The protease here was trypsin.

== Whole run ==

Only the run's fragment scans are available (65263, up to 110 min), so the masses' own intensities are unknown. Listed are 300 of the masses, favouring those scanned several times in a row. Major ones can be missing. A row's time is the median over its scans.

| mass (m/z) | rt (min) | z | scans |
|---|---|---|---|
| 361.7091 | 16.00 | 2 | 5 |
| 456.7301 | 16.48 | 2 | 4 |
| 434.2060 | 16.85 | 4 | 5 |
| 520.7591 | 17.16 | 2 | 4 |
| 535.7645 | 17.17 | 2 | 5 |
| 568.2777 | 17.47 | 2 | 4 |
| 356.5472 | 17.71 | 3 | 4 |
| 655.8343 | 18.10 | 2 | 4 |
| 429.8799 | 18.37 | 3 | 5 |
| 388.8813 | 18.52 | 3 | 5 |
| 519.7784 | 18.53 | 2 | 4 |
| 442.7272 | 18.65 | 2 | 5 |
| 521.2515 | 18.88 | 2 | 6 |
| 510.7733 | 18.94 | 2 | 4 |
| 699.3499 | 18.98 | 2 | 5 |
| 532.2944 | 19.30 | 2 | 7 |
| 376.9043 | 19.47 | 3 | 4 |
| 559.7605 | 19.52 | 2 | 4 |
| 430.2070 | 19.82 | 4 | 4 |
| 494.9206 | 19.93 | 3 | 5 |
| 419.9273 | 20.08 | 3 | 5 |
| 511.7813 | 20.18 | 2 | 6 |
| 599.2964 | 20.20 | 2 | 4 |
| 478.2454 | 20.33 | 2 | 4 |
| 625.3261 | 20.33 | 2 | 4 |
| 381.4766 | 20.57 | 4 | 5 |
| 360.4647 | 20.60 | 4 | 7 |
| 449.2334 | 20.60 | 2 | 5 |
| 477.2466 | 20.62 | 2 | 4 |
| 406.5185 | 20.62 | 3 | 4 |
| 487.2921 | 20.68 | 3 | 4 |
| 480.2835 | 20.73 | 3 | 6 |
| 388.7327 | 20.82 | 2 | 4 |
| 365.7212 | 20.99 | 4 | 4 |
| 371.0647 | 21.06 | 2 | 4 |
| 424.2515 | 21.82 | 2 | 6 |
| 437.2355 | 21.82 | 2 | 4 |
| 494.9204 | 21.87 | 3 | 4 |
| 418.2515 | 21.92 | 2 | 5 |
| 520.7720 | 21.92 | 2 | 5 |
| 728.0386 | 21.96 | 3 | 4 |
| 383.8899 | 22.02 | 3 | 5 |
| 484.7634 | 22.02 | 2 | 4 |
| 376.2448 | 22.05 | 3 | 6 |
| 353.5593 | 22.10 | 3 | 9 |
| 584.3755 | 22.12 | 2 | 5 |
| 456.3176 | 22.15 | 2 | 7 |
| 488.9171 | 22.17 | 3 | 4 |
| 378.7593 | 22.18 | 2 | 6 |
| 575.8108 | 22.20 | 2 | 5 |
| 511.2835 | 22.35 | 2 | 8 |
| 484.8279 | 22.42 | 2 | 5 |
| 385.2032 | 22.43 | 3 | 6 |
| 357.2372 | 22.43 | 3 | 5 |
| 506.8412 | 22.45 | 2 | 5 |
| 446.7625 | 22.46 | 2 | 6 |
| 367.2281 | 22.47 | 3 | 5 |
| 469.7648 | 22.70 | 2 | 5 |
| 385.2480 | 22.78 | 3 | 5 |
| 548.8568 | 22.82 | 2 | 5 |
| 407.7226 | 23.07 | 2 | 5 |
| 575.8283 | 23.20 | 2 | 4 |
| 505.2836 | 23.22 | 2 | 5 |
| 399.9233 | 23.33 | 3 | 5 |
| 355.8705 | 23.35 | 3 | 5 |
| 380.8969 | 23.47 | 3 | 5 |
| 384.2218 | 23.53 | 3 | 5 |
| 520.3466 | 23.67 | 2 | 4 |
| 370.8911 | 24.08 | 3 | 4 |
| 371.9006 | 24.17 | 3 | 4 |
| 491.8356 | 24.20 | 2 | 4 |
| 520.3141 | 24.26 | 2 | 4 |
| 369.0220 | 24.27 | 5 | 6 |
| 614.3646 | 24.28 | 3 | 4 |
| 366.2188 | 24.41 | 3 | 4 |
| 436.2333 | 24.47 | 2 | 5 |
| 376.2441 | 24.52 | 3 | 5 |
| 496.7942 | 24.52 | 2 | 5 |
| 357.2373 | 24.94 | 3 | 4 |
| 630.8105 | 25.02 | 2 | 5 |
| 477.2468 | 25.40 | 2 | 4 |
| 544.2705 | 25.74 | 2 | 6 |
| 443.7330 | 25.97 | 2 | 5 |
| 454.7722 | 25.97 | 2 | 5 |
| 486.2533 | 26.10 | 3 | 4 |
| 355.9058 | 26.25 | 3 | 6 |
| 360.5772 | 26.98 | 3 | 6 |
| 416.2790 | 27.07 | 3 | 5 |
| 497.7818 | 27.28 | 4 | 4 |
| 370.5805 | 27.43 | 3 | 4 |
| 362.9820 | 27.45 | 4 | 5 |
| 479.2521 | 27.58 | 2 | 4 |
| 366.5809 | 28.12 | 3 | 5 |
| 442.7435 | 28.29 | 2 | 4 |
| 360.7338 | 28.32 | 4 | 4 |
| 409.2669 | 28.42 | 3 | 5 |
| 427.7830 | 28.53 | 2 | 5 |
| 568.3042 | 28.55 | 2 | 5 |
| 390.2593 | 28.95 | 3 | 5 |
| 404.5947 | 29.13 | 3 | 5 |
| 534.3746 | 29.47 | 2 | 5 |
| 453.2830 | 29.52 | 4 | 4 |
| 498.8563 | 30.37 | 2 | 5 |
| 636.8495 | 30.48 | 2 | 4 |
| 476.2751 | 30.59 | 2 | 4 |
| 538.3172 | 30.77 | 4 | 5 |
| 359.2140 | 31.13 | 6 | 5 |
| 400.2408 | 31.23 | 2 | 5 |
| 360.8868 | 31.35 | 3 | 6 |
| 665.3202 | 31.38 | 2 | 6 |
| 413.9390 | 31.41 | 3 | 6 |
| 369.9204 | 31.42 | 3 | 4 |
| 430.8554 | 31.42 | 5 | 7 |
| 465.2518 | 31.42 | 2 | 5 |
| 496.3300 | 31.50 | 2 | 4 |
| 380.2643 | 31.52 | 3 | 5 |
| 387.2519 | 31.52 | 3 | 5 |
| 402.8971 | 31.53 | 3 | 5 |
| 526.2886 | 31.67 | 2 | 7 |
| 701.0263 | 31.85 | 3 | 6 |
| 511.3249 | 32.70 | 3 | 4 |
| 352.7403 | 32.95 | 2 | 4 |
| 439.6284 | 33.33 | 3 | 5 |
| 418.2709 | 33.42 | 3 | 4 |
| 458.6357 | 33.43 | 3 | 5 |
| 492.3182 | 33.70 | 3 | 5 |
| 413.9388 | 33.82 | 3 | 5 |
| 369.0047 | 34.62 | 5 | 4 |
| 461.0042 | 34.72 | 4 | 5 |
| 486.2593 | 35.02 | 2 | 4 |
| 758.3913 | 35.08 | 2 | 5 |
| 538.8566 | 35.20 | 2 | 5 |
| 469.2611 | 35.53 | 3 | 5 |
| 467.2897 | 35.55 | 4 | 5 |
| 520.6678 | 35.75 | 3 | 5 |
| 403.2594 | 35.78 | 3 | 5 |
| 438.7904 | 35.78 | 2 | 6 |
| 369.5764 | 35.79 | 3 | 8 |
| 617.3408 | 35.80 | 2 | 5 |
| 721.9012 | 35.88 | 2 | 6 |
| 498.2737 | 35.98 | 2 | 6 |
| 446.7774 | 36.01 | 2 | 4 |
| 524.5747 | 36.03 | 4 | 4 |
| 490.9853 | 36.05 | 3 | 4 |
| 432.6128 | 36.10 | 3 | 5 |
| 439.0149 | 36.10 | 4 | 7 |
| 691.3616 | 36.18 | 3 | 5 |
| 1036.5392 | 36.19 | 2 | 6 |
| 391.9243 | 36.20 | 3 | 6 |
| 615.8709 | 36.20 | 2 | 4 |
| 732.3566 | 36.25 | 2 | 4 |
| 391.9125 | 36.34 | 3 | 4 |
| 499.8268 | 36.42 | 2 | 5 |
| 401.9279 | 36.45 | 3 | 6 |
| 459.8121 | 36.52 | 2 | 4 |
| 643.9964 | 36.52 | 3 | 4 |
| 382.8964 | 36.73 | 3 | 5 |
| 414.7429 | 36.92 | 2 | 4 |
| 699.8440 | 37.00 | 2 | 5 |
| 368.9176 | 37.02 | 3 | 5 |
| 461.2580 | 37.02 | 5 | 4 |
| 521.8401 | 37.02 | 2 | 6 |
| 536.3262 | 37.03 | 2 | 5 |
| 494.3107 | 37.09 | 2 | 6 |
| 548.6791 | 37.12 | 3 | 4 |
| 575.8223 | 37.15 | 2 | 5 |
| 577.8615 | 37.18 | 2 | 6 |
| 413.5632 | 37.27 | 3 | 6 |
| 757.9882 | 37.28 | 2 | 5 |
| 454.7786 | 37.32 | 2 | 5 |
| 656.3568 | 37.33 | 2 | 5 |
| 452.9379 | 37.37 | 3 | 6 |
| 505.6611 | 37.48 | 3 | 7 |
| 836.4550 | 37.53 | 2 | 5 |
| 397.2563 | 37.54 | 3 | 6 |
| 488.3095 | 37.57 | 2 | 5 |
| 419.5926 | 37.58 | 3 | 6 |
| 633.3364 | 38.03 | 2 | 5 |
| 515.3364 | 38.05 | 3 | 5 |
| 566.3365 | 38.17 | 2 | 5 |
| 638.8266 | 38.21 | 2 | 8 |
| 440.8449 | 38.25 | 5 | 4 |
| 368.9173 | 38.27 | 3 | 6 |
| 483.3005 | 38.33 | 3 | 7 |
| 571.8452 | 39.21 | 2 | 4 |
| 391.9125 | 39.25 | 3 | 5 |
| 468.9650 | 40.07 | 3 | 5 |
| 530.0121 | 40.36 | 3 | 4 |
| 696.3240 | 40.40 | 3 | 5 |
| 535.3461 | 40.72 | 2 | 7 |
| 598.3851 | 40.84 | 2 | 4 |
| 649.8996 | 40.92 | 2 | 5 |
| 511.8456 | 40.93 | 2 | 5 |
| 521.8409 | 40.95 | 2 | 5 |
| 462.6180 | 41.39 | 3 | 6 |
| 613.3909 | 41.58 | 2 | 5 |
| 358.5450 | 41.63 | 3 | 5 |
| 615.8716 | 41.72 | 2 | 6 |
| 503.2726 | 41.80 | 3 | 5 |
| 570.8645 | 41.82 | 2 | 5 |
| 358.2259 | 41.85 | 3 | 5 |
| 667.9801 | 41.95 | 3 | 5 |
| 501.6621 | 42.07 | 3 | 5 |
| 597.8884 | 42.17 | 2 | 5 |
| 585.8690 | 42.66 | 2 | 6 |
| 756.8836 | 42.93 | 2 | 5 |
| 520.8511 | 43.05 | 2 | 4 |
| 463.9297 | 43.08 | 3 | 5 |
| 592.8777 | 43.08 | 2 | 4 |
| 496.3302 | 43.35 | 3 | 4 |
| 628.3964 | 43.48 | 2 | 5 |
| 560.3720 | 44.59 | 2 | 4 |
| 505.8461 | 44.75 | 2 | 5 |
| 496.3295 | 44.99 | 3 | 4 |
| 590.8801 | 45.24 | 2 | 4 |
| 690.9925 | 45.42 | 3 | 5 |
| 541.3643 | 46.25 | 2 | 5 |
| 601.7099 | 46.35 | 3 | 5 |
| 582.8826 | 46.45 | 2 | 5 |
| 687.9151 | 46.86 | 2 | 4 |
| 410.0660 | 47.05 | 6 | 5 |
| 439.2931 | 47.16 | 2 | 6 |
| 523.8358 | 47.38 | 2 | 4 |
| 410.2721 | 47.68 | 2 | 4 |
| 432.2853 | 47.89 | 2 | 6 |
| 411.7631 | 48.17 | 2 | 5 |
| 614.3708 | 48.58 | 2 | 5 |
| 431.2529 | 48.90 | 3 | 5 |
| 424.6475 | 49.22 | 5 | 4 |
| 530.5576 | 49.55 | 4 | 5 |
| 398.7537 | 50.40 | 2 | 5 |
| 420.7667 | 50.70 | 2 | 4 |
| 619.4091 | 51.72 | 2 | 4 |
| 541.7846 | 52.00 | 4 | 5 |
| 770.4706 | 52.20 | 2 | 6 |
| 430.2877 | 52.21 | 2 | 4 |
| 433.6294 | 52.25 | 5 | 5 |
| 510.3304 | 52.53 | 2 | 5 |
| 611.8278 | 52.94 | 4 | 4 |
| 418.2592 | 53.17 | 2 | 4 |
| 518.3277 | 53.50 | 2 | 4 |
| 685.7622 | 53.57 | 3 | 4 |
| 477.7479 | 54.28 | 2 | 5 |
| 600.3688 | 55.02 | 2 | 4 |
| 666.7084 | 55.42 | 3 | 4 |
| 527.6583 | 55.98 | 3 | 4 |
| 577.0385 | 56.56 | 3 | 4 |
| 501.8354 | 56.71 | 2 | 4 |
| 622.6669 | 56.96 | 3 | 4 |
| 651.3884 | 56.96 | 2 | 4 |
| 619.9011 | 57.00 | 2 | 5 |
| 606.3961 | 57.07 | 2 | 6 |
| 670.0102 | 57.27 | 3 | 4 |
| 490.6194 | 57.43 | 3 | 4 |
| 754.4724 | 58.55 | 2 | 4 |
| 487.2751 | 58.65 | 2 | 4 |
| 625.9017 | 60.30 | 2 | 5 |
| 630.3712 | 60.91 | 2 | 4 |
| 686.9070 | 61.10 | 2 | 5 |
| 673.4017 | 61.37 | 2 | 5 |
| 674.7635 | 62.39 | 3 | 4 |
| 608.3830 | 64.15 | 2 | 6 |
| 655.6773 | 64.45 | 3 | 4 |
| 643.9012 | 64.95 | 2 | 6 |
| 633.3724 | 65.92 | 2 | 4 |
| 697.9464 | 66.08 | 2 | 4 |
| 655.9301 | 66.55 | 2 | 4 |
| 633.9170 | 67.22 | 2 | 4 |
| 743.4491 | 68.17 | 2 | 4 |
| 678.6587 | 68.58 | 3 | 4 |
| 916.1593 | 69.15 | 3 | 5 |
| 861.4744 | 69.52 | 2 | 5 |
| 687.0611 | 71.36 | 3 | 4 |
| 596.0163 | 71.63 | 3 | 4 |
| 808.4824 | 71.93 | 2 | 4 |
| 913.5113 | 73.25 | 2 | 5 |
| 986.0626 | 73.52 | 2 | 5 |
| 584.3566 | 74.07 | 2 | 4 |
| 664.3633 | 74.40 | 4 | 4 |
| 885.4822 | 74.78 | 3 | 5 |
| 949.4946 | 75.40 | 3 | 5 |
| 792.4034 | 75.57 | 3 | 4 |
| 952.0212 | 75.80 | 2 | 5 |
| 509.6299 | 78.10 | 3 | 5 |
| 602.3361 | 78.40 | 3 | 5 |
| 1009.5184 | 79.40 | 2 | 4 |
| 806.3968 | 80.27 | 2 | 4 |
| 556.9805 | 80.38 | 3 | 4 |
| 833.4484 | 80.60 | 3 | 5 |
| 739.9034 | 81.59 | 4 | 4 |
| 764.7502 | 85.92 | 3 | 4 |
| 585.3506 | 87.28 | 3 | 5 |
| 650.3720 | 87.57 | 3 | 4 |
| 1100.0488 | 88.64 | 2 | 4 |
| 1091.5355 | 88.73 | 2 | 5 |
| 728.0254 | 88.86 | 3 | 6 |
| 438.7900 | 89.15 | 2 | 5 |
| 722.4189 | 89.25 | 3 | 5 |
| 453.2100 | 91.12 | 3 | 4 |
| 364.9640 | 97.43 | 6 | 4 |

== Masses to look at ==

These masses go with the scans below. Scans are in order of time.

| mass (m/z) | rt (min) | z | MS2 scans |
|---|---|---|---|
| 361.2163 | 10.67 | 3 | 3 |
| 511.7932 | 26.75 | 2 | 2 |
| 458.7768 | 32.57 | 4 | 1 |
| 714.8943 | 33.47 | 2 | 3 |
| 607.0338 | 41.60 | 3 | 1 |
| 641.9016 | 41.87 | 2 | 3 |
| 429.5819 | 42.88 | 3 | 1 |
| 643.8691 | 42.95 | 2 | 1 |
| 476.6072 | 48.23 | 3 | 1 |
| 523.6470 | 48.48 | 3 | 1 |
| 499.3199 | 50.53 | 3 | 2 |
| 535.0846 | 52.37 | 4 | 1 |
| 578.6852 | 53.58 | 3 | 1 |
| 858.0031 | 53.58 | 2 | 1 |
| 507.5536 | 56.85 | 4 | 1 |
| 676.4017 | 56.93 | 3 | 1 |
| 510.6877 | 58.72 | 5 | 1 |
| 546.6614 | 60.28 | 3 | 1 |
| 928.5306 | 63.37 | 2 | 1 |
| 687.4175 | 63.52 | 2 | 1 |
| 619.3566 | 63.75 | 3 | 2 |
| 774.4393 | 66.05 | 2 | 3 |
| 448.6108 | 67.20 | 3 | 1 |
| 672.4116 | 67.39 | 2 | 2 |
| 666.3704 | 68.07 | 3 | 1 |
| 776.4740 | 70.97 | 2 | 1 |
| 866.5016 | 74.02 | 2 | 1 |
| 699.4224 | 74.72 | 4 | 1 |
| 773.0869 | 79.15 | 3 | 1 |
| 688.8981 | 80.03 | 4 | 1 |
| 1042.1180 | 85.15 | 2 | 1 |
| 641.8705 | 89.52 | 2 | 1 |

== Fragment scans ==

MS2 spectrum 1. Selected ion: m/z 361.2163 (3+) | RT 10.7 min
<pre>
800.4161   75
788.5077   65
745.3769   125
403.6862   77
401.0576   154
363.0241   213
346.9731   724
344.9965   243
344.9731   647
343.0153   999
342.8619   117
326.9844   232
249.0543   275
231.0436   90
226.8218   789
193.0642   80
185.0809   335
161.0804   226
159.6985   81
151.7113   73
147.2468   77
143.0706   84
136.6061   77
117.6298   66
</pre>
Labelled peaks: nothing assigned
Proposed sequence: no confident match

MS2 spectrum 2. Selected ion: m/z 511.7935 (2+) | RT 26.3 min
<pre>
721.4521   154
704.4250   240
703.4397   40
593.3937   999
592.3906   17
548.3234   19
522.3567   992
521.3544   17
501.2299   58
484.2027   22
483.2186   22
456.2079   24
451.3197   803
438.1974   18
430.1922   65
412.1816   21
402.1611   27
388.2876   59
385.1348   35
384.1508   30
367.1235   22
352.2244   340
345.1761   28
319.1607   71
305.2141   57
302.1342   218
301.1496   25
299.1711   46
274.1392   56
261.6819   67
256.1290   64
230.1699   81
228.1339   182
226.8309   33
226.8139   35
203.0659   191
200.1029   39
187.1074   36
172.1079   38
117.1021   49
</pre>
Labelled peaks: internal QA-CO (172.1079), internal QA (200.1029), b2 (203.0659), internal VQ (228.1339), a3 (274.1392), internal VQA (299.1711), b3 (302.1342), whole tag (305.2141), b4-H2O (412.1816), b4 (430.1922), y1 (451.3197), b5-H2O (483.2186), b5-NH3 (484.2027), b5 (501.2299), y2 (522.3567), y3 (593.3937), y4-H2O (703.4397), y4-NH3 (704.4250), y4 (721.4521)
Proposed sequence: SDVQAAK(+304.21)
Est. probability: 98%

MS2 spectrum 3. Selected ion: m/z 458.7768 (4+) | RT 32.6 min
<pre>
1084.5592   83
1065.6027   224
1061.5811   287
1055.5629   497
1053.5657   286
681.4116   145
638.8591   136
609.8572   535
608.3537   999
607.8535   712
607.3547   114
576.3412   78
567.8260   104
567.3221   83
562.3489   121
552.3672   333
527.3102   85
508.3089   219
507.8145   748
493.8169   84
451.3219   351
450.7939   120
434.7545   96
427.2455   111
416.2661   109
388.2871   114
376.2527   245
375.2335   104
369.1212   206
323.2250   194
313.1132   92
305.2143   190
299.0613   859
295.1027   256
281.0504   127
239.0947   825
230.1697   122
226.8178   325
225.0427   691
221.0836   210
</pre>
Labelled peaks: whole tag (305.2143), b2^2 (450.7939), y1 (451.3219), b3^2 (507.8145), y2 (552.3672), b4-NH3^2 (567.8260), b4^2 (576.3412), y3 (681.4116)
Proposed sequence: (+304.21)-K(+304.21)YNHETK(+304.21)
Est. probability: 90%

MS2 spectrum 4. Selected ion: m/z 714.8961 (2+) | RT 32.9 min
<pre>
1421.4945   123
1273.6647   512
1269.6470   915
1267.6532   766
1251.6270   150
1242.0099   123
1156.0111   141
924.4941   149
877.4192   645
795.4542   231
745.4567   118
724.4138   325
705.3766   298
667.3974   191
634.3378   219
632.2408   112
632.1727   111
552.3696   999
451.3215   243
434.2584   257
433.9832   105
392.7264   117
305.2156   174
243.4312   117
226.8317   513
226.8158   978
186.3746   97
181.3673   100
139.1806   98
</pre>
Labelled peaks: whole tag (305.2156), b1 (434.2584), y1 (451.3215), y2 (552.3696), b3 (634.3378), y3 (667.3974), b4 (705.3766), y4 (724.4138), y5 (795.4542), b6 (877.4192), y6 (924.4941)
Proposed sequence: (+304.21)-EAEAGN(+0.98)TK(+304.21)
Est. probability: 99%

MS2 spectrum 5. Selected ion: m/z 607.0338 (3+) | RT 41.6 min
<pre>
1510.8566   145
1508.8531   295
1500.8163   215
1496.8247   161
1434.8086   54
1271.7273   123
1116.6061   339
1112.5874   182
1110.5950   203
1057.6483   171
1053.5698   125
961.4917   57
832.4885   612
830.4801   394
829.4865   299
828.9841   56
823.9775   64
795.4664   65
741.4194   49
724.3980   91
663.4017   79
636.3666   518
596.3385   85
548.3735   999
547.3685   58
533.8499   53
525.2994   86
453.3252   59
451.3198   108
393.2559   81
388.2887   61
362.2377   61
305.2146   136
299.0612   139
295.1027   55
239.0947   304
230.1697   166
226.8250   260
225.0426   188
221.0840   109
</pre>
Labelled peaks: whole tag (305.2146), b1 (362.2377), y1 (451.3198), b2 (525.2994), y2 (548.3735), b3 (596.3385), b6^2 (636.3666), y3 (663.4017), b4 (724.3980), internal YAQK(+304.21) (795.4664), b6 (1271.7273)
Proposed sequence: (+304.21)-GYAQK(+304.21)DPK(+304.21)
Est. probability: 99%

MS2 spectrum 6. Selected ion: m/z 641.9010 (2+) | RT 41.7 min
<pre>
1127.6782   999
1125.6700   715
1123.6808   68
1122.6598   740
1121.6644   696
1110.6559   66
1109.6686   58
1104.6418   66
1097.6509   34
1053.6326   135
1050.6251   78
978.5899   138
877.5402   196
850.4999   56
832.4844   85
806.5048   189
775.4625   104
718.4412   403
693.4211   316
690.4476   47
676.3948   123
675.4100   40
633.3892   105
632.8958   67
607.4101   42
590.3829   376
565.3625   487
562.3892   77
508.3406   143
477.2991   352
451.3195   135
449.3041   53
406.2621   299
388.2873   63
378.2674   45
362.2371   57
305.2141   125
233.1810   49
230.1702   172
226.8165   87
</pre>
Labelled peaks: whole tag (305.2141), a1 (378.2674), b1 (406.2621), a2 (449.3041), y1 (451.3195), b2 (477.2991), y2 (508.3406), a3 (562.3892), y3 (565.3625), b3 (590.3829), precursor-H2O^2 (632.8958), precursor-NH3^2 (633.3892), y4-H2O (675.4100), y4-NH3 (676.3948), a4 (690.4476), y4 (693.4211), b4 (718.4412), b5 (775.4625), y5 (806.5048), b6 (832.4844), y6 (877.5402)
Proposed sequence: (+304.21)-TALQGGK(+304.21)
Est. probability: 99%

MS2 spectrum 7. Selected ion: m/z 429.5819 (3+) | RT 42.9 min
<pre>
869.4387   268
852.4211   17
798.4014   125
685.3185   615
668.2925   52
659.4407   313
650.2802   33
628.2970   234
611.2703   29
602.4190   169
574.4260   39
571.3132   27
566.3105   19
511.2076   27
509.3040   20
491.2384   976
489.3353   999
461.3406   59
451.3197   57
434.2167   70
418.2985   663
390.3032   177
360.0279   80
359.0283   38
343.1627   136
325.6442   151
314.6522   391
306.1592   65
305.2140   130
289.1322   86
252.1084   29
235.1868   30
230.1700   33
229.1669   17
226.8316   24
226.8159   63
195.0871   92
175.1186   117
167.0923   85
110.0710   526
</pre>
Labelled peaks: immonium H (110.0710), internal GH-CO (167.0923), y1 (175.1186), internal GH (195.0871), internal GHG (252.1084), y2-NH3 (289.1322), whole tag (305.2140), y2 (306.1592), y5^2 (314.6522), y6^2 (343.1627), a1 (390.3032), b1 (418.2985), y3 (434.2167), a2 (461.3406), b2 (489.3353), y4 (491.2384), a3 (574.4260), b3 (602.4190), y5-NH3 (611.2703), y5 (628.2970), b4 (659.4407), y6-NH3 (668.2925), y6 (685.3185), y7 (798.4014), y8-NH3 (852.4211), y8 (869.4387)
Proposed sequence: (+304.21)-IAIGHGQMR
Est. probability: 99%

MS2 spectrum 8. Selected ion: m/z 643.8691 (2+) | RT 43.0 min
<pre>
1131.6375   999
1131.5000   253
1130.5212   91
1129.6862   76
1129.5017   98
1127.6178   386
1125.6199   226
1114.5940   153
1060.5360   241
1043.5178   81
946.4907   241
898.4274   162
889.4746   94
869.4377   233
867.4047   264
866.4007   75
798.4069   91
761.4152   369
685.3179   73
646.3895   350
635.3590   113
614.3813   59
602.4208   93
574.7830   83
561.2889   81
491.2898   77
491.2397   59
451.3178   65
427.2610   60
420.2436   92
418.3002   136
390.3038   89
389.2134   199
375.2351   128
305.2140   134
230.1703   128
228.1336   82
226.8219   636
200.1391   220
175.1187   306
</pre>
The same neutral mass as scan 7, in a different charge state and at about the same time. Shared peaks include that scan's b1, b3, y1, y4, y6, y7 and y8.
Labelled peaks: y1 (175.1187), whole tag (305.2140), a1 (390.3038), b1 (418.3002), b6^2 (427.2610), y4 (491.2397), b7^2 (491.2898), b3 (602.4208), precursor-NH3^2 (635.3590), y6 (685.3179), y7 (798.4069), y8 (869.4377)
Proposed sequence: (+304.21)-IAIGHGQMR
Est. probability: 99%

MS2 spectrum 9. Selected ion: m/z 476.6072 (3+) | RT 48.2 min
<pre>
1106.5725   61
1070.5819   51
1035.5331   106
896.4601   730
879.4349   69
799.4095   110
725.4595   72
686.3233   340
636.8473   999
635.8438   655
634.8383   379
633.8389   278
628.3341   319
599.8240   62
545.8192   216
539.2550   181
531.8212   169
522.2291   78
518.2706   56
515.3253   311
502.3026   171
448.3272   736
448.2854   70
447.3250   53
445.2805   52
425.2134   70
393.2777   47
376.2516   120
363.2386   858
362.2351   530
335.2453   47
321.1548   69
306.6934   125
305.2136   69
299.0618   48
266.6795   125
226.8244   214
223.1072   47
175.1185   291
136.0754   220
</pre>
Labelled peaks: immonium Y (136.0754), y1 (175.1185), b2^2 (266.6795), whole tag (305.2136), b3-NH3^2 (306.6934), y2-NH3 (321.1548), b1 (376.2516), y3 (425.2134), b5^2 (445.2805), b6^2 (502.3026), b2-NH3 (515.3253), y8-NH3^2 (518.2706), y4-NH3 (522.2291), y4 (539.2550), b7^2 (545.8192), y5 (686.3233), b4-NH3 (725.4595), y6 (799.4095), y7-NH3 (879.4349), y7 (896.4601), y8-NH3 (1035.5331)
Proposed sequence: (+304.21)-ARPLFNSYR
Est. probability: 99%

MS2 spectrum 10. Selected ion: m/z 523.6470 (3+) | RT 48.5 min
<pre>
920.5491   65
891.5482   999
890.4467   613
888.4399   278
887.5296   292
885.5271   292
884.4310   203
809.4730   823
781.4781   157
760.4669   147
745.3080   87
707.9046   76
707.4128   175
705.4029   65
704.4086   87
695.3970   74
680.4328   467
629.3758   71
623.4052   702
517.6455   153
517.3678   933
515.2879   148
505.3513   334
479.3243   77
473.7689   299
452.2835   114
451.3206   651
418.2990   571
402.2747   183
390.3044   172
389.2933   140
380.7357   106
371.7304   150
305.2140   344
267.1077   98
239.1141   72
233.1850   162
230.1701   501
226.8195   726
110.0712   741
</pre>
Labelled peaks: immonium H (110.0712), internal HT (239.1141), internal EH (267.1077), whole tag (305.2140), y4-H2O^2 (371.7304), y4^2 (380.7357), a1 (390.3044), b1 (418.2990), y1 (451.3206), b5^2 (473.7689), b6-H2O^2 (515.2879), b2 (517.3678), precursor-H2O^3 (517.6455), y3 (623.4052), b3 (680.4328), y4 (760.4669), a4 (781.4781), b4 (809.4730)
Proposed sequence: (+304.21)-LVYEHTAK(+304.21)
Est. probability: 99%

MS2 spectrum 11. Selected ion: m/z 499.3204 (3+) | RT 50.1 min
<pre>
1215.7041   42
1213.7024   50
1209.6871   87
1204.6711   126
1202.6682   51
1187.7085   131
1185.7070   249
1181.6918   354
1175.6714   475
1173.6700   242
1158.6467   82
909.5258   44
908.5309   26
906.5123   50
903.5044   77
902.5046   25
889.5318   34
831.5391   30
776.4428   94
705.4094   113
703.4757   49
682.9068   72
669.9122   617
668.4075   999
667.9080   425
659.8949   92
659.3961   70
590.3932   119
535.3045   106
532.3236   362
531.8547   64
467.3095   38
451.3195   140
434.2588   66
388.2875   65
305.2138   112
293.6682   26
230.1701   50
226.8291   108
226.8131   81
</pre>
Labelled peaks: whole tag (305.2138), b1 (434.2588), y1 (451.3195), y7^2 (531.8547), b2 (535.3045), y2-NH3 (590.3932), y3-NH3 (703.4757), b4 (705.4094), b5 (776.4428), y5-NH3 (831.5391), b6 (889.5318)
Proposed sequence: (+304.21)-ETLGAIRK(+304.21)
Est. probability: 90%

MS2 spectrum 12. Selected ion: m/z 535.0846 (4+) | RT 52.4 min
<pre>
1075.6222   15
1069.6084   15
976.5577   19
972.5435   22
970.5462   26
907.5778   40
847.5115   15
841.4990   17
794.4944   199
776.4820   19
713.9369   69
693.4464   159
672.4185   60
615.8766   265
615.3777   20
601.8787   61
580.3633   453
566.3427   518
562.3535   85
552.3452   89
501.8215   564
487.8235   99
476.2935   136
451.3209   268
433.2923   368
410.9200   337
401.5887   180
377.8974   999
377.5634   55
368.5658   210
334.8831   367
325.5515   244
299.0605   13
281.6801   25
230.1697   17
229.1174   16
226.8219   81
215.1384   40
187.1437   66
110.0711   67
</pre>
Labelled peaks: immonium H (110.0711), internal IT-CO (187.1437), internal IT (215.1384), internal EV (229.1174), y2-H2O^2 (281.6801), b4^3 (334.8831), b5^3 (377.8974), b6^3 (410.9200), b3^2 (433.2923), y1 (451.3209), b4^2 (501.8215), y2-H2O (562.3535), b5^2 (566.3427), y2 (580.3633), b6^2 (615.8766), b7^2 (672.4185), y3 (693.4464), b8-H2O^2 (713.9369), y4-H2O (776.4820), y4 (794.4944), y5 (907.5778)
Proposed sequence: (+304.21)-K(+304.21)AGHEVITIEK(+304.21)
Est. probability: 99%

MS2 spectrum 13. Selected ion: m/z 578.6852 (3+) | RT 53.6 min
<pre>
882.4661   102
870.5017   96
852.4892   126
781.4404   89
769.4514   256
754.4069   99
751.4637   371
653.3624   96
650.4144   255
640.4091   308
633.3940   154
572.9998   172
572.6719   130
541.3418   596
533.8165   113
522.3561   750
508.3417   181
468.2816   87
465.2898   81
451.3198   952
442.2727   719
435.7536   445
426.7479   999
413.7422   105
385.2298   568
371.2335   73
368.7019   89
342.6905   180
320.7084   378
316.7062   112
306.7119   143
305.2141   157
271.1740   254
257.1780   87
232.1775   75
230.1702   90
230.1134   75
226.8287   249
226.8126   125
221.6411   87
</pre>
Labelled peaks: b1^2 (221.6411), internal TQ (230.1134), b2^2 (271.1740), whole tag (305.2141), b3^2 (320.7084), b4^2 (385.2298), b5-H2O^2 (426.7479), b5^2 (435.7536), b1 (442.2727), y1 (451.3198), y2 (522.3561), b7-H2O^2 (533.8165), b2 (541.3418), y3-NH3 (633.3940), b3 (640.4091), y3 (650.4144), y4 (751.4637), b4 (769.4514), b5-H2O (852.4892), b5 (870.5017)
Proposed sequence: (+304.21)-HVVETLTQAK(+304.21)
Est. probability: 99%

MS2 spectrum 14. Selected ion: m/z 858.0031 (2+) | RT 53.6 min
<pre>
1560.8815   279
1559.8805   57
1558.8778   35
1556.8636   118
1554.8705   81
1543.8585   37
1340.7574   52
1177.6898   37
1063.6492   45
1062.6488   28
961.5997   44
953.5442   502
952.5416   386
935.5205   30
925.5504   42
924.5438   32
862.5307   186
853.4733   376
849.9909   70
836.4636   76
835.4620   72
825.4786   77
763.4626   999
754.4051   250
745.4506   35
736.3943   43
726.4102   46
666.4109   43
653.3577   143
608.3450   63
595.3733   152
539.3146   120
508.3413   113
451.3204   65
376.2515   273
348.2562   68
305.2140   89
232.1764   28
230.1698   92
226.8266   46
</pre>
Labelled peaks: whole tag (305.2140), a1 (348.2562), b1 (376.2515), y1 (451.3204), y2 (508.3413), b2 (539.3146), y3 (595.3733), b3 (653.3577), y4 (666.4109), a4 (726.4102), b4-H2O (736.3943), y5-H2O (745.4506), b4 (754.4051), y5 (763.4626), a5 (825.4786), b5-H2O (835.4620), b5-H2O iso1 (836.4636), b5 (853.4733), y6 (862.5307), a6 (924.5438), b6-NH3 (935.5205), b6 (952.5416), y7 (961.5997), y8 (1062.6488)
Proposed sequence: (+304.21)-AYNTVVPASGK(+304.21)
Est. probability: 99%

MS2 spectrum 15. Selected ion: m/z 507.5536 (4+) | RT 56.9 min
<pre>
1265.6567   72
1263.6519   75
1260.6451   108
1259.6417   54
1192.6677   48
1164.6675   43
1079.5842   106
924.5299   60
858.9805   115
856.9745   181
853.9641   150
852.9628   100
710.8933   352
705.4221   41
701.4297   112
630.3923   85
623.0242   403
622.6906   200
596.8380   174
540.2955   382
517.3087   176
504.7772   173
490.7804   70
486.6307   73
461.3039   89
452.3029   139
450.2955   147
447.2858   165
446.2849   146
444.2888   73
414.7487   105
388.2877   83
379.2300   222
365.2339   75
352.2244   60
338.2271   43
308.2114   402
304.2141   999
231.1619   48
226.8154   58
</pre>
Labelled peaks: b1^2 (231.1619), y2^2 (304.2141), b3^2 (352.2244), b6^2 (504.7772), b7^2 (540.2955), b8^2 (596.8380), y3-NH3 (705.4221), b10^2 (710.8933), b7 (1079.5842), a8 (1164.6675), b8 (1192.6677)
Proposed sequence: (+304.21)-RIESSMAIIDK(+304.21)R
Est. probability: 99%

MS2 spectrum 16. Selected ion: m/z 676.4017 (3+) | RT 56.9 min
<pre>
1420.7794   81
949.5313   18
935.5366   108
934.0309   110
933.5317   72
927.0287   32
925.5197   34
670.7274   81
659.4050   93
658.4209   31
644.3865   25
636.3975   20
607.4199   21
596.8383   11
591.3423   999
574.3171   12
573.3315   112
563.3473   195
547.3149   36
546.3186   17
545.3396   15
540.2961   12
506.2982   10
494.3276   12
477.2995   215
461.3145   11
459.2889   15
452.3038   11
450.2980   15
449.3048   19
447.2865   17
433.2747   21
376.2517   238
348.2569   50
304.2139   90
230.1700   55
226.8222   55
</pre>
The same neutral mass as scan 15, at another charge and at about the same time. Recurring here: that scan's b7^2, b8^2 and y2^2.
Labelled peaks: y2^2 (304.2139), b1 (461.3145), b7^2 (540.2961), b8^2 (596.8383), y2 (607.4199), precursor-NH3^3 (670.7274), b10 (1420.7794)
Proposed sequence: (+304.21)-RIESSMAIIDK(+304.21)R
Est. probability: 90%

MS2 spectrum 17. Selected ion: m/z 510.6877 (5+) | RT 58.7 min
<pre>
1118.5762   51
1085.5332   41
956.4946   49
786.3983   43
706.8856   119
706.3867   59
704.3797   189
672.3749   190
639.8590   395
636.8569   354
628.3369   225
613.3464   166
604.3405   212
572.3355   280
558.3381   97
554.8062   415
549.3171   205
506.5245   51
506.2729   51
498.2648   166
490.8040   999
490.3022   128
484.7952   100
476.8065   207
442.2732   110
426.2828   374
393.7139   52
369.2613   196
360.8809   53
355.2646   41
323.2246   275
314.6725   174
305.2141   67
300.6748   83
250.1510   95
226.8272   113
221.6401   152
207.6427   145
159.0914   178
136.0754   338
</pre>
Labelled peaks: nothing assigned
Proposed sequence: unidentified

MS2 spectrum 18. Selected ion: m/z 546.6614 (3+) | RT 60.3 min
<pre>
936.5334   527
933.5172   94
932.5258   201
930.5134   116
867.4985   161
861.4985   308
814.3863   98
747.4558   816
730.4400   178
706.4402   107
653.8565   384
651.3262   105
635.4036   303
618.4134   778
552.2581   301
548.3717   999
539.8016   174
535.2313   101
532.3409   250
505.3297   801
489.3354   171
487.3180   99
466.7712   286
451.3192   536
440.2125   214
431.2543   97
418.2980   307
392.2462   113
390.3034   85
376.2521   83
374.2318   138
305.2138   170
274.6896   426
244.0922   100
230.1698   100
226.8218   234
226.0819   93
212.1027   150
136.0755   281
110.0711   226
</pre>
Labelled peaks: internal EN-H2O (226.0819), internal EN (244.0922), y2^2 (274.6896), whole tag (305.2138), b1 (392.2462), y1 (451.3192), b2-H2O (487.3180), b2 (505.3297), y2 (548.3717), b3 (618.4134), y3 (635.4036), y4 (706.4402), b4 (747.4558), b5 (861.4985)
Proposed sequence: (+304.21)-SLLENAASPK(+304.21)
Est. probability: 99%

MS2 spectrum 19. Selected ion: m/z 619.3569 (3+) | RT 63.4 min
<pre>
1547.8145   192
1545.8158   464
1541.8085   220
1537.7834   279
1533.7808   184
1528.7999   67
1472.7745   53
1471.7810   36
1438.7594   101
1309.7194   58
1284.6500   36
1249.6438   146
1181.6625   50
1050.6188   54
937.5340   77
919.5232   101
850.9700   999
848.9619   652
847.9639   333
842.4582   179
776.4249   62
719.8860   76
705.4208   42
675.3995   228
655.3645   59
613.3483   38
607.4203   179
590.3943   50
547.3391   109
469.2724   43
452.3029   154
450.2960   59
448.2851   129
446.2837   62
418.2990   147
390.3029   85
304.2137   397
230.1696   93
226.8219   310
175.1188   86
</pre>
Labelled peaks: y1 (175.1188), y2^2 (304.2137), a1 (390.3029), b1 (418.2990), y5^2 (469.2724), b2 (547.3391), y2-NH3 (590.3943), y2 (607.4203), precursor-H2O^3 (613.3483), y8^2 (655.3645), b3 (675.3995), y3-NH3 (705.4208), y9^2 (719.8860), b5 (919.5232), y5 (937.5340), y6 (1050.6188), y7 (1181.6625), b8 (1249.6438), y8 (1309.7194), y9 (1438.7594)
Proposed sequence: (+304.21)-IEQMLSQDK(+304.21)R
Est. probability: 99%

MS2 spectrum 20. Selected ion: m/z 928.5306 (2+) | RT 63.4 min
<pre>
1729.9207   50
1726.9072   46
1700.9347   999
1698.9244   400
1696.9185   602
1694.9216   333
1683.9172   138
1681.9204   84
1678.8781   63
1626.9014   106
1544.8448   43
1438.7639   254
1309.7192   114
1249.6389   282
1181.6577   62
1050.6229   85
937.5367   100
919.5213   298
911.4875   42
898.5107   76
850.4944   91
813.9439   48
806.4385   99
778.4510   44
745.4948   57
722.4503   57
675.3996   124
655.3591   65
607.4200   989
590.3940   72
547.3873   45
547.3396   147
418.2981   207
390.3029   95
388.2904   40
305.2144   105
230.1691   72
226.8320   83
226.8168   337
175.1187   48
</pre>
Same neutral mass as scan 19, in a different charge state and at about the same time. Recurring here: scan 19's y1, y2, y5, y6, y7, y8, y8^2 and y9.
Labelled peaks: y1 (175.1187), whole tag (305.2144), a1 (390.3029), b1 (418.2981), b2 (547.3396), y2-NH3 (590.3940), y2 (607.4200), y8^2 (655.3591), b3 (675.3996), y3 (722.4503), b4 (806.4385), b5 (919.5213), y5 (937.5367), y6 (1050.6229), y7 (1181.6577), b8 (1249.6389), y8 (1309.7192), y9 (1438.7639)
Proposed sequence: (+304.21)-IEQMLSQDK(+304.21)R
Est. probability: 99%

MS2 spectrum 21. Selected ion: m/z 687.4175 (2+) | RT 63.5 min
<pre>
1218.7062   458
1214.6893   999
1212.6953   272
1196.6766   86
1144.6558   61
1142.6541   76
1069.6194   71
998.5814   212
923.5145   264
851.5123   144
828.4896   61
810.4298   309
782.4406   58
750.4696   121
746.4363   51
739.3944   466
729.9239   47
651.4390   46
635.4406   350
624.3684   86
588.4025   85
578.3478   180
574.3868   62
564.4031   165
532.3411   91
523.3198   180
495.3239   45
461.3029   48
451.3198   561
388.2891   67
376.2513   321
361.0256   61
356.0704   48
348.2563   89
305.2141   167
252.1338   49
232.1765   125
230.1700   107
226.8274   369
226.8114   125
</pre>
Labelled peaks: whole tag (305.2141), a1 (348.2563), b1 (376.2513), y1 (451.3198), a2 (495.3239), b2 (523.3198), y2 (564.4031), b3 (624.3684), y3 (635.4406), b4 (739.3944), y4 (750.4696), a5 (782.4406), b5 (810.4298), y5 (851.5123), b6 (923.5145), y6 (998.5814)
Proposed sequence: (+304.21)-AFTDAIK(+304.21)
Est. probability: 99%

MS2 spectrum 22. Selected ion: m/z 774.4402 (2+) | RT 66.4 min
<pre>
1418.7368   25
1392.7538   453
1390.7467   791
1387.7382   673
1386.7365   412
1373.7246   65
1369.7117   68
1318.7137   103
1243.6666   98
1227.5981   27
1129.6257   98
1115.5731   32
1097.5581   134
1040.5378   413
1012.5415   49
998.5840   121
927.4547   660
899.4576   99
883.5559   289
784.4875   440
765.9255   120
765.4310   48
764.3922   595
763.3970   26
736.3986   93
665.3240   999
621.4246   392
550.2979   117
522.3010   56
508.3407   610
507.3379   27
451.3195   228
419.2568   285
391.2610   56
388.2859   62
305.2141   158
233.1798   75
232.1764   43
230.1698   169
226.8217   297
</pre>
Labelled peaks: whole tag (305.2141), a1 (391.2610), b1 (419.2568), y1 (451.3195), y2 (508.3407), a2 (522.3010), b2 (550.2979), y3 (621.4246), b3 (665.3240), a4 (736.3986), b4 (764.3922), precursor-H2O^2 (765.4310), precursor-NH3^2 (765.9255), y4 (784.4875), y5 (883.5559), a5 (899.4576), b5 (927.4547), y6 (998.5840), a6 (1012.5415), b6 (1040.5378), b7 (1097.5581), y7 (1129.6257)
Proposed sequence: (+304.21)-NMDVYLGK(+304.21)
Est. probability: 99%

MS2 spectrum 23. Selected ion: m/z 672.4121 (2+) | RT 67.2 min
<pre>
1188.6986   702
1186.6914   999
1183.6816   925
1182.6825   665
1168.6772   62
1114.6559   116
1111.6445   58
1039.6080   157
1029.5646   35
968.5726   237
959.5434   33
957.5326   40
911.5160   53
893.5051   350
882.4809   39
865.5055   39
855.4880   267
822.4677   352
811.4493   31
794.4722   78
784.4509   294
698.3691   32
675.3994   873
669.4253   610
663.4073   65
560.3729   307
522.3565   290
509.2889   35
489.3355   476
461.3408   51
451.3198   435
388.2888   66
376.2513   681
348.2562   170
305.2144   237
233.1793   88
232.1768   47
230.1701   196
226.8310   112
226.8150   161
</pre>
Labelled peaks: whole tag (305.2144), a1 (348.2562), b1 (376.2513), y1 (451.3198), a2 (461.3408), b2 (489.3355), y2 (522.3565), b3 (560.3729), precursor-H2O^2 (663.4073), y3 (669.4253), b4 (675.3994), y4 (784.4509), a5 (794.4722), b5 (822.4677), y5 (855.4880), a6 (865.5055), b6 (893.5051), y6 (968.5726)
Proposed sequence: (+304.21)-ALADFAK(+304.21)
Est. probability: 99%

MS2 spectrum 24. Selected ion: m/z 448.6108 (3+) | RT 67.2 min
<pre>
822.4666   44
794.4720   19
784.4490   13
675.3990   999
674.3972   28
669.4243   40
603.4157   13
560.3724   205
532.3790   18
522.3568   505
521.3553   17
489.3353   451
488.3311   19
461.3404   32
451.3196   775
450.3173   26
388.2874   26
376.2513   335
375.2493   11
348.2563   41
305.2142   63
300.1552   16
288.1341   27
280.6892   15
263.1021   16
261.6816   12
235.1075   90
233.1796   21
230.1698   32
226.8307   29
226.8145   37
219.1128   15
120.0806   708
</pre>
Same neutral mass as scan 23, at another charge and at about the same time. Shared peaks include scan 23's b2, b3, b4, b5, y1, y2, y3 and y4.
Labelled peaks: immonium F (120.0806), internal FA (219.1128), internal DF-CO (235.1075), y2^2 (261.6816), internal DF (263.1021), internal LAD (300.1552), whole tag (305.2142), a1 (348.2563), b1 (376.2513), y1 (451.3196), a2 (461.3404), b2 (489.3353), y2 (522.3568), a3 (532.3790), b3 (560.3724), y3 (669.4243), b4 (675.3990), y4 (784.4490), a5 (794.4720), b5 (822.4666)
Proposed sequence: (+304.21)-ALADFAK(+304.21)
Est. probability: 98%

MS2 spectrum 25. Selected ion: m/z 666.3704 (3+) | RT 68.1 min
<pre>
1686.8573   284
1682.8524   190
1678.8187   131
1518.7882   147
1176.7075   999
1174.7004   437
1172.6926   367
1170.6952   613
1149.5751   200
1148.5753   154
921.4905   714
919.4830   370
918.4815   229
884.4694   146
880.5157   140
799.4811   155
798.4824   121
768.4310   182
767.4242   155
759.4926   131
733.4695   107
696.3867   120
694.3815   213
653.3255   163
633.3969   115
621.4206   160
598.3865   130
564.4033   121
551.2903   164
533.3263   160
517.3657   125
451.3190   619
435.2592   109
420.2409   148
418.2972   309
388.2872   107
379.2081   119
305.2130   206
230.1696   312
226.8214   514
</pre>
Labelled peaks: whole tag (305.2130), y1 (451.3190), y2 (564.4033), y3 (621.4206), b7^2 (653.3255)
Proposed sequence: (+304.21)-YFREEFEAGIK(+304.21)
Est. probability: 90%

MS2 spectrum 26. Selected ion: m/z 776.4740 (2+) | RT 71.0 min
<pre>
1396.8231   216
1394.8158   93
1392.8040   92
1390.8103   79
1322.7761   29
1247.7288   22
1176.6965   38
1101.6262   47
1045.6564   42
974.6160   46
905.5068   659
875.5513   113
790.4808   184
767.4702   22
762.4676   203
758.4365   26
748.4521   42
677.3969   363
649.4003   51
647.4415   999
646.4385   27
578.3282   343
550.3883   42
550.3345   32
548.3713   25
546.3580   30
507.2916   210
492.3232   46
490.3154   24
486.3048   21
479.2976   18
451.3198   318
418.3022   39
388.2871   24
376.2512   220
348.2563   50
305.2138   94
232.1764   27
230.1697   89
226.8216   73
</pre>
Labelled peaks: whole tag (305.2138), a1 (348.2563), b1 (376.2512), y1 (451.3198), a2 (479.2976), b2 (507.2916), a3 (550.3345), y2 (550.3883), b3 (578.3282), y3 (647.4415), a4 (649.4003), b4 (677.3969), y4 (762.4676), precursor-H2O^2 (767.4702), b5 (790.4808), y5 (875.5513), b6 (905.5068), y6 (974.6160), y7 (1045.6564), b8 (1101.6262), y8 (1176.6965)
Proposed sequence: (+304.21)-AMAVIDPVK(+304.21)
Est. probability: 99%

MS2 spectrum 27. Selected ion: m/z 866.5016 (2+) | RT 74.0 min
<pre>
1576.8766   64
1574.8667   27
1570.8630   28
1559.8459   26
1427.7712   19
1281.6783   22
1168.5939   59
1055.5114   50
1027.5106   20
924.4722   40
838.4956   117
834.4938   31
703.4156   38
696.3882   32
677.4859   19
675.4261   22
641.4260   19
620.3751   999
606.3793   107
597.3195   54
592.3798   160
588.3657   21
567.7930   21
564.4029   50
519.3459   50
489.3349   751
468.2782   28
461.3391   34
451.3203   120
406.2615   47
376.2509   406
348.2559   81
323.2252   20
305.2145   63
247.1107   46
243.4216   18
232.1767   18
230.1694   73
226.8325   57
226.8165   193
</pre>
Labelled peaks: whole tag (305.2145), y1 (451.3203), b1 (468.2782), y2 (564.4029), b2 (597.3195), y3 (677.4859), b3 (696.3882), b5 (924.4722), b6 (1055.5114), b7 (1168.5939), b8 (1281.6783)
Proposed sequence: (+304.21)-YEVNNMLLK(+304.21)
Est. probability: 90%

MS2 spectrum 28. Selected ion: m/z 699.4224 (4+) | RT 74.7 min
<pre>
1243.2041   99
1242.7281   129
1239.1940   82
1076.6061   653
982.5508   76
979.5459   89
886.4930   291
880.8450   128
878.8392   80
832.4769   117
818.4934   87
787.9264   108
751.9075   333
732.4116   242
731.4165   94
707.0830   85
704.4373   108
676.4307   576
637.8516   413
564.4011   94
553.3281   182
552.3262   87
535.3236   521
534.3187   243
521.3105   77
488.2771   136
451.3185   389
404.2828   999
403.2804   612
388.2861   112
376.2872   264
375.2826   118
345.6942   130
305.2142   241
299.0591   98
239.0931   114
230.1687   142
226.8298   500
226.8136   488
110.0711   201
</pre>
Labelled peaks: whole tag (305.2142), b3^2 (345.6942), y1 (451.3185), b6^2 (488.2771), b9^2 (637.8516), y3 (676.4307), y7^2 (704.4373), b14^3 (707.0830), b11^2 (751.9075), y9^2 (818.4934)
Proposed sequence: (+304.21)-RNDALTLADIDALK(+304.21)PQK(+304.21)
Est. probability: 99%

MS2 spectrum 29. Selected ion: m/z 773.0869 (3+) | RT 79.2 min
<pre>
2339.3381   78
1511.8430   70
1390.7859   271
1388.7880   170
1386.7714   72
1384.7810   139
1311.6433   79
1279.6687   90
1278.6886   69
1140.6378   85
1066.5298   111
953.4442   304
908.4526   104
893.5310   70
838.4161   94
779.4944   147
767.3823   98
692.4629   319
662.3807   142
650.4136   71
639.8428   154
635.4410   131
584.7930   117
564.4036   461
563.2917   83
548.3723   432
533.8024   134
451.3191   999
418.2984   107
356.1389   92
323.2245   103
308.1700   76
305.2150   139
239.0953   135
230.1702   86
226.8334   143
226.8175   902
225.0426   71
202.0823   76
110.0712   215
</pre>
Labelled peaks: immonium H (110.0712), internal NS (202.0823), whole tag (305.2150), b3 (308.1700), y1 (451.3191), b6-H2O (563.2917), y2 (564.4036), y3 (635.4410), y4 (692.4629), b7 (767.3823), y5 (779.4944), b8 (838.4161), y6 (893.5310), b9 (953.4442), b10 (1066.5298), b13 (1311.6433)
Proposed sequence: HGITATWADLTSGLNSGAIK(+304.21)
Est. probability: 99%

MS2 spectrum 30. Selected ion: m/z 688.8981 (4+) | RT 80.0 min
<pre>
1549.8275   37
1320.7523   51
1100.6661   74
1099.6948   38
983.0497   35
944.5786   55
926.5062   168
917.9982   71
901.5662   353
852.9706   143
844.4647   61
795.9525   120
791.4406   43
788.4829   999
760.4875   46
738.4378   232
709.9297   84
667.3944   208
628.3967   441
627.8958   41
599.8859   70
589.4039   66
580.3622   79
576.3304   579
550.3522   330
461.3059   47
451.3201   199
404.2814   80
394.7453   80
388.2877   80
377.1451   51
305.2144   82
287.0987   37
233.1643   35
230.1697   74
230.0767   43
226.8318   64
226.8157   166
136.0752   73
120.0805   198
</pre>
Labelled peaks: immonium F (120.0805), immonium Y (136.0752), internal ND (230.0767), internal NDG (287.0987), whole tag (305.2144), internal FND (377.1451), b1 (404.2814), y1 (451.3201), b2 (461.3059), y4^2 (550.3522), b3 (576.3304), y2 (580.3622), y5^2 (599.8859), y6^2 (628.3967), y3 (667.3944), y7^2 (709.9297), y8^2 (738.4378), a5 (760.4875), b5 (788.4829), y9^2 (795.9525), y10-NH3^2 (844.4647), y10^2 (852.9706), b6 (901.5662), y11-NH3^2 (917.9982), y11^2 (926.5062), y12^2 (983.0497), y4 (1099.6948)
Proposed sequence: (+304.21)-VGDIVIFNDGYGVK(+304.21)SEK(+304.21)
Est. probability: 99%

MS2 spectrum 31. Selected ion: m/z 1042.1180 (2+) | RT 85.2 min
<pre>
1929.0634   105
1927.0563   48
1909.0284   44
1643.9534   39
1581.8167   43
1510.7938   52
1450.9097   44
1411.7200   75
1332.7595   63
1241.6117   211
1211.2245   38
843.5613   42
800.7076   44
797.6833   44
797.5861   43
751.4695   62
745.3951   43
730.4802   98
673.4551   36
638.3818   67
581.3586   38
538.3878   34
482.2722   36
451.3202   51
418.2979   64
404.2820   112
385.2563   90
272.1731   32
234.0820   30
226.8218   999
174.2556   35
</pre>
Labelled peaks: b1 (418.2979), y1 (451.3202), b2 (581.3586), b3 (638.3818), b4 (751.4695), y10 (1332.7595)
Proposed sequence: (+304.21)-IYGIPVSDVAALEK(+304.21)
Est. probability: 90%
Probably co-isolated: (+304.21)-VVAVGLPPESMSLDIPR (2+), giving y2 (272.1731), y3 (385.2563), b4 (673.4551), b5 (730.4802), b6 (843.5613), y11 (1241.6117), y13 (1411.7200), y14 (1510.7938)

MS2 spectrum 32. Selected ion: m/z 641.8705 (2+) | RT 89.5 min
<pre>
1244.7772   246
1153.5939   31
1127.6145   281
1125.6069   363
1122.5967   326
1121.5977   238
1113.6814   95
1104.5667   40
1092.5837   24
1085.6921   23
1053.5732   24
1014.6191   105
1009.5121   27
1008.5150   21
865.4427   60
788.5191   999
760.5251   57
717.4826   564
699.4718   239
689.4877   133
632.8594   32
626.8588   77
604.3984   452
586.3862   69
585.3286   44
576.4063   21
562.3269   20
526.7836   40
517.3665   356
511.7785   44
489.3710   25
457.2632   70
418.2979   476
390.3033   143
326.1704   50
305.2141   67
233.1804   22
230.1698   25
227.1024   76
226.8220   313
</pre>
Labelled peaks: whole tag (305.2141), a1 (390.3033), b1 (418.2979), a2 (489.3710), b2 (517.3665), a3 (576.4063), b3-H2O (586.3862), b3 (604.3984), precursor-H2O^2 (632.8594), a4 (689.4877), b4-H2O (699.4718), b4 (717.4826), y7 (865.4427)
Proposed sequence: (+304.21)-LVSIEDFR
Est. probability: 40%
Competing matches: something else - 60%

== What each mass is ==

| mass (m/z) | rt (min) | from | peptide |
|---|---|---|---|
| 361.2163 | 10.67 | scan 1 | unknown |
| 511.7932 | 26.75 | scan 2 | SDVQAAK(+304.21) |
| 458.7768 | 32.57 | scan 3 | (+304.21)-K(+304.21)YNHETK(+304.21) |
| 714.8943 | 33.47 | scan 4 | (+304.21)-EAEAGN(+0.98)TK(+304.21) |
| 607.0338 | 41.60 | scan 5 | (+304.21)-GYAQK(+304.21)DPK(+304.21) |
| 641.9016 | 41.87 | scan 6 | (+304.21)-TALQGGK(+304.21) |
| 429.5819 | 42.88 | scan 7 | (+304.21)-IAIGHGQMR |
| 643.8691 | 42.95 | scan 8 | (+304.21)-IAIGHGQMR |
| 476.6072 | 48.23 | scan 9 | (+304.21)-ARPLFNSYR |
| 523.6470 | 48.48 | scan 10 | (+304.21)-LVYEHTAK(+304.21) |
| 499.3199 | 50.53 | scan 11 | (+304.21)-ETLGAIRK(+304.21) |
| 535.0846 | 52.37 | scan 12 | (+304.21)-K(+304.21)AGHEVITIEK(+304.21) |
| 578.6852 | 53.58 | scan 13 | (+304.21)-HVVETLTQAK(+304.21) |
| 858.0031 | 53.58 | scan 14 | (+304.21)-AYNTVVPASGK(+304.21) |
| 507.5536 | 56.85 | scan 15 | (+304.21)-RIESSMAIIDK(+304.21)R |
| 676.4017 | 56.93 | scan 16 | (+304.21)-RIESSMAIIDK(+304.21)R |
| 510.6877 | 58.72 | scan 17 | unknown |
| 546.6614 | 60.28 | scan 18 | (+304.21)-SLLENAASPK(+304.21) |
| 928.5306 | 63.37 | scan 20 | (+304.21)-IEQMLSQDK(+304.21)R |
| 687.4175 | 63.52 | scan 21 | (+304.21)-AFTDAIK(+304.21) |
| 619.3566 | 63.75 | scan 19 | (+304.21)-IEQMLSQDK(+304.21)R |
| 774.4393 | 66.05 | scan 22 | (+304.21)-NMDVYLGK(+304.21) |
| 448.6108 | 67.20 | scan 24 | (+304.21)-ALADFAK(+304.21) |
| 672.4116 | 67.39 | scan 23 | (+304.21)-ALADFAK(+304.21) |
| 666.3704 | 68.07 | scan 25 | (+304.21)-YFREEFEAGIK(+304.21) |
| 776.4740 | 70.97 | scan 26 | (+304.21)-AMAVIDPVK(+304.21) |
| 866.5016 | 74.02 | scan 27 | (+304.21)-YEVNNMLLK(+304.21) |
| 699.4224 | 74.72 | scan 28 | (+304.21)-RNDALTLADIDALK(+304.21)PQK(+304.21) |
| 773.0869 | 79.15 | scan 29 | HGITATWADLTSGLNSGAIK(+304.21) |
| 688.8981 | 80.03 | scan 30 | (+304.21)-VGDIVIFNDGYGVK(+304.21)SEK(+304.21) |
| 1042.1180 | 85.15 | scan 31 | (+304.21)-IYGIPVSDVAALEK(+304.21) |
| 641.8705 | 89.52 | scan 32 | (+304.21)-LVSIEDFR (only a guess) |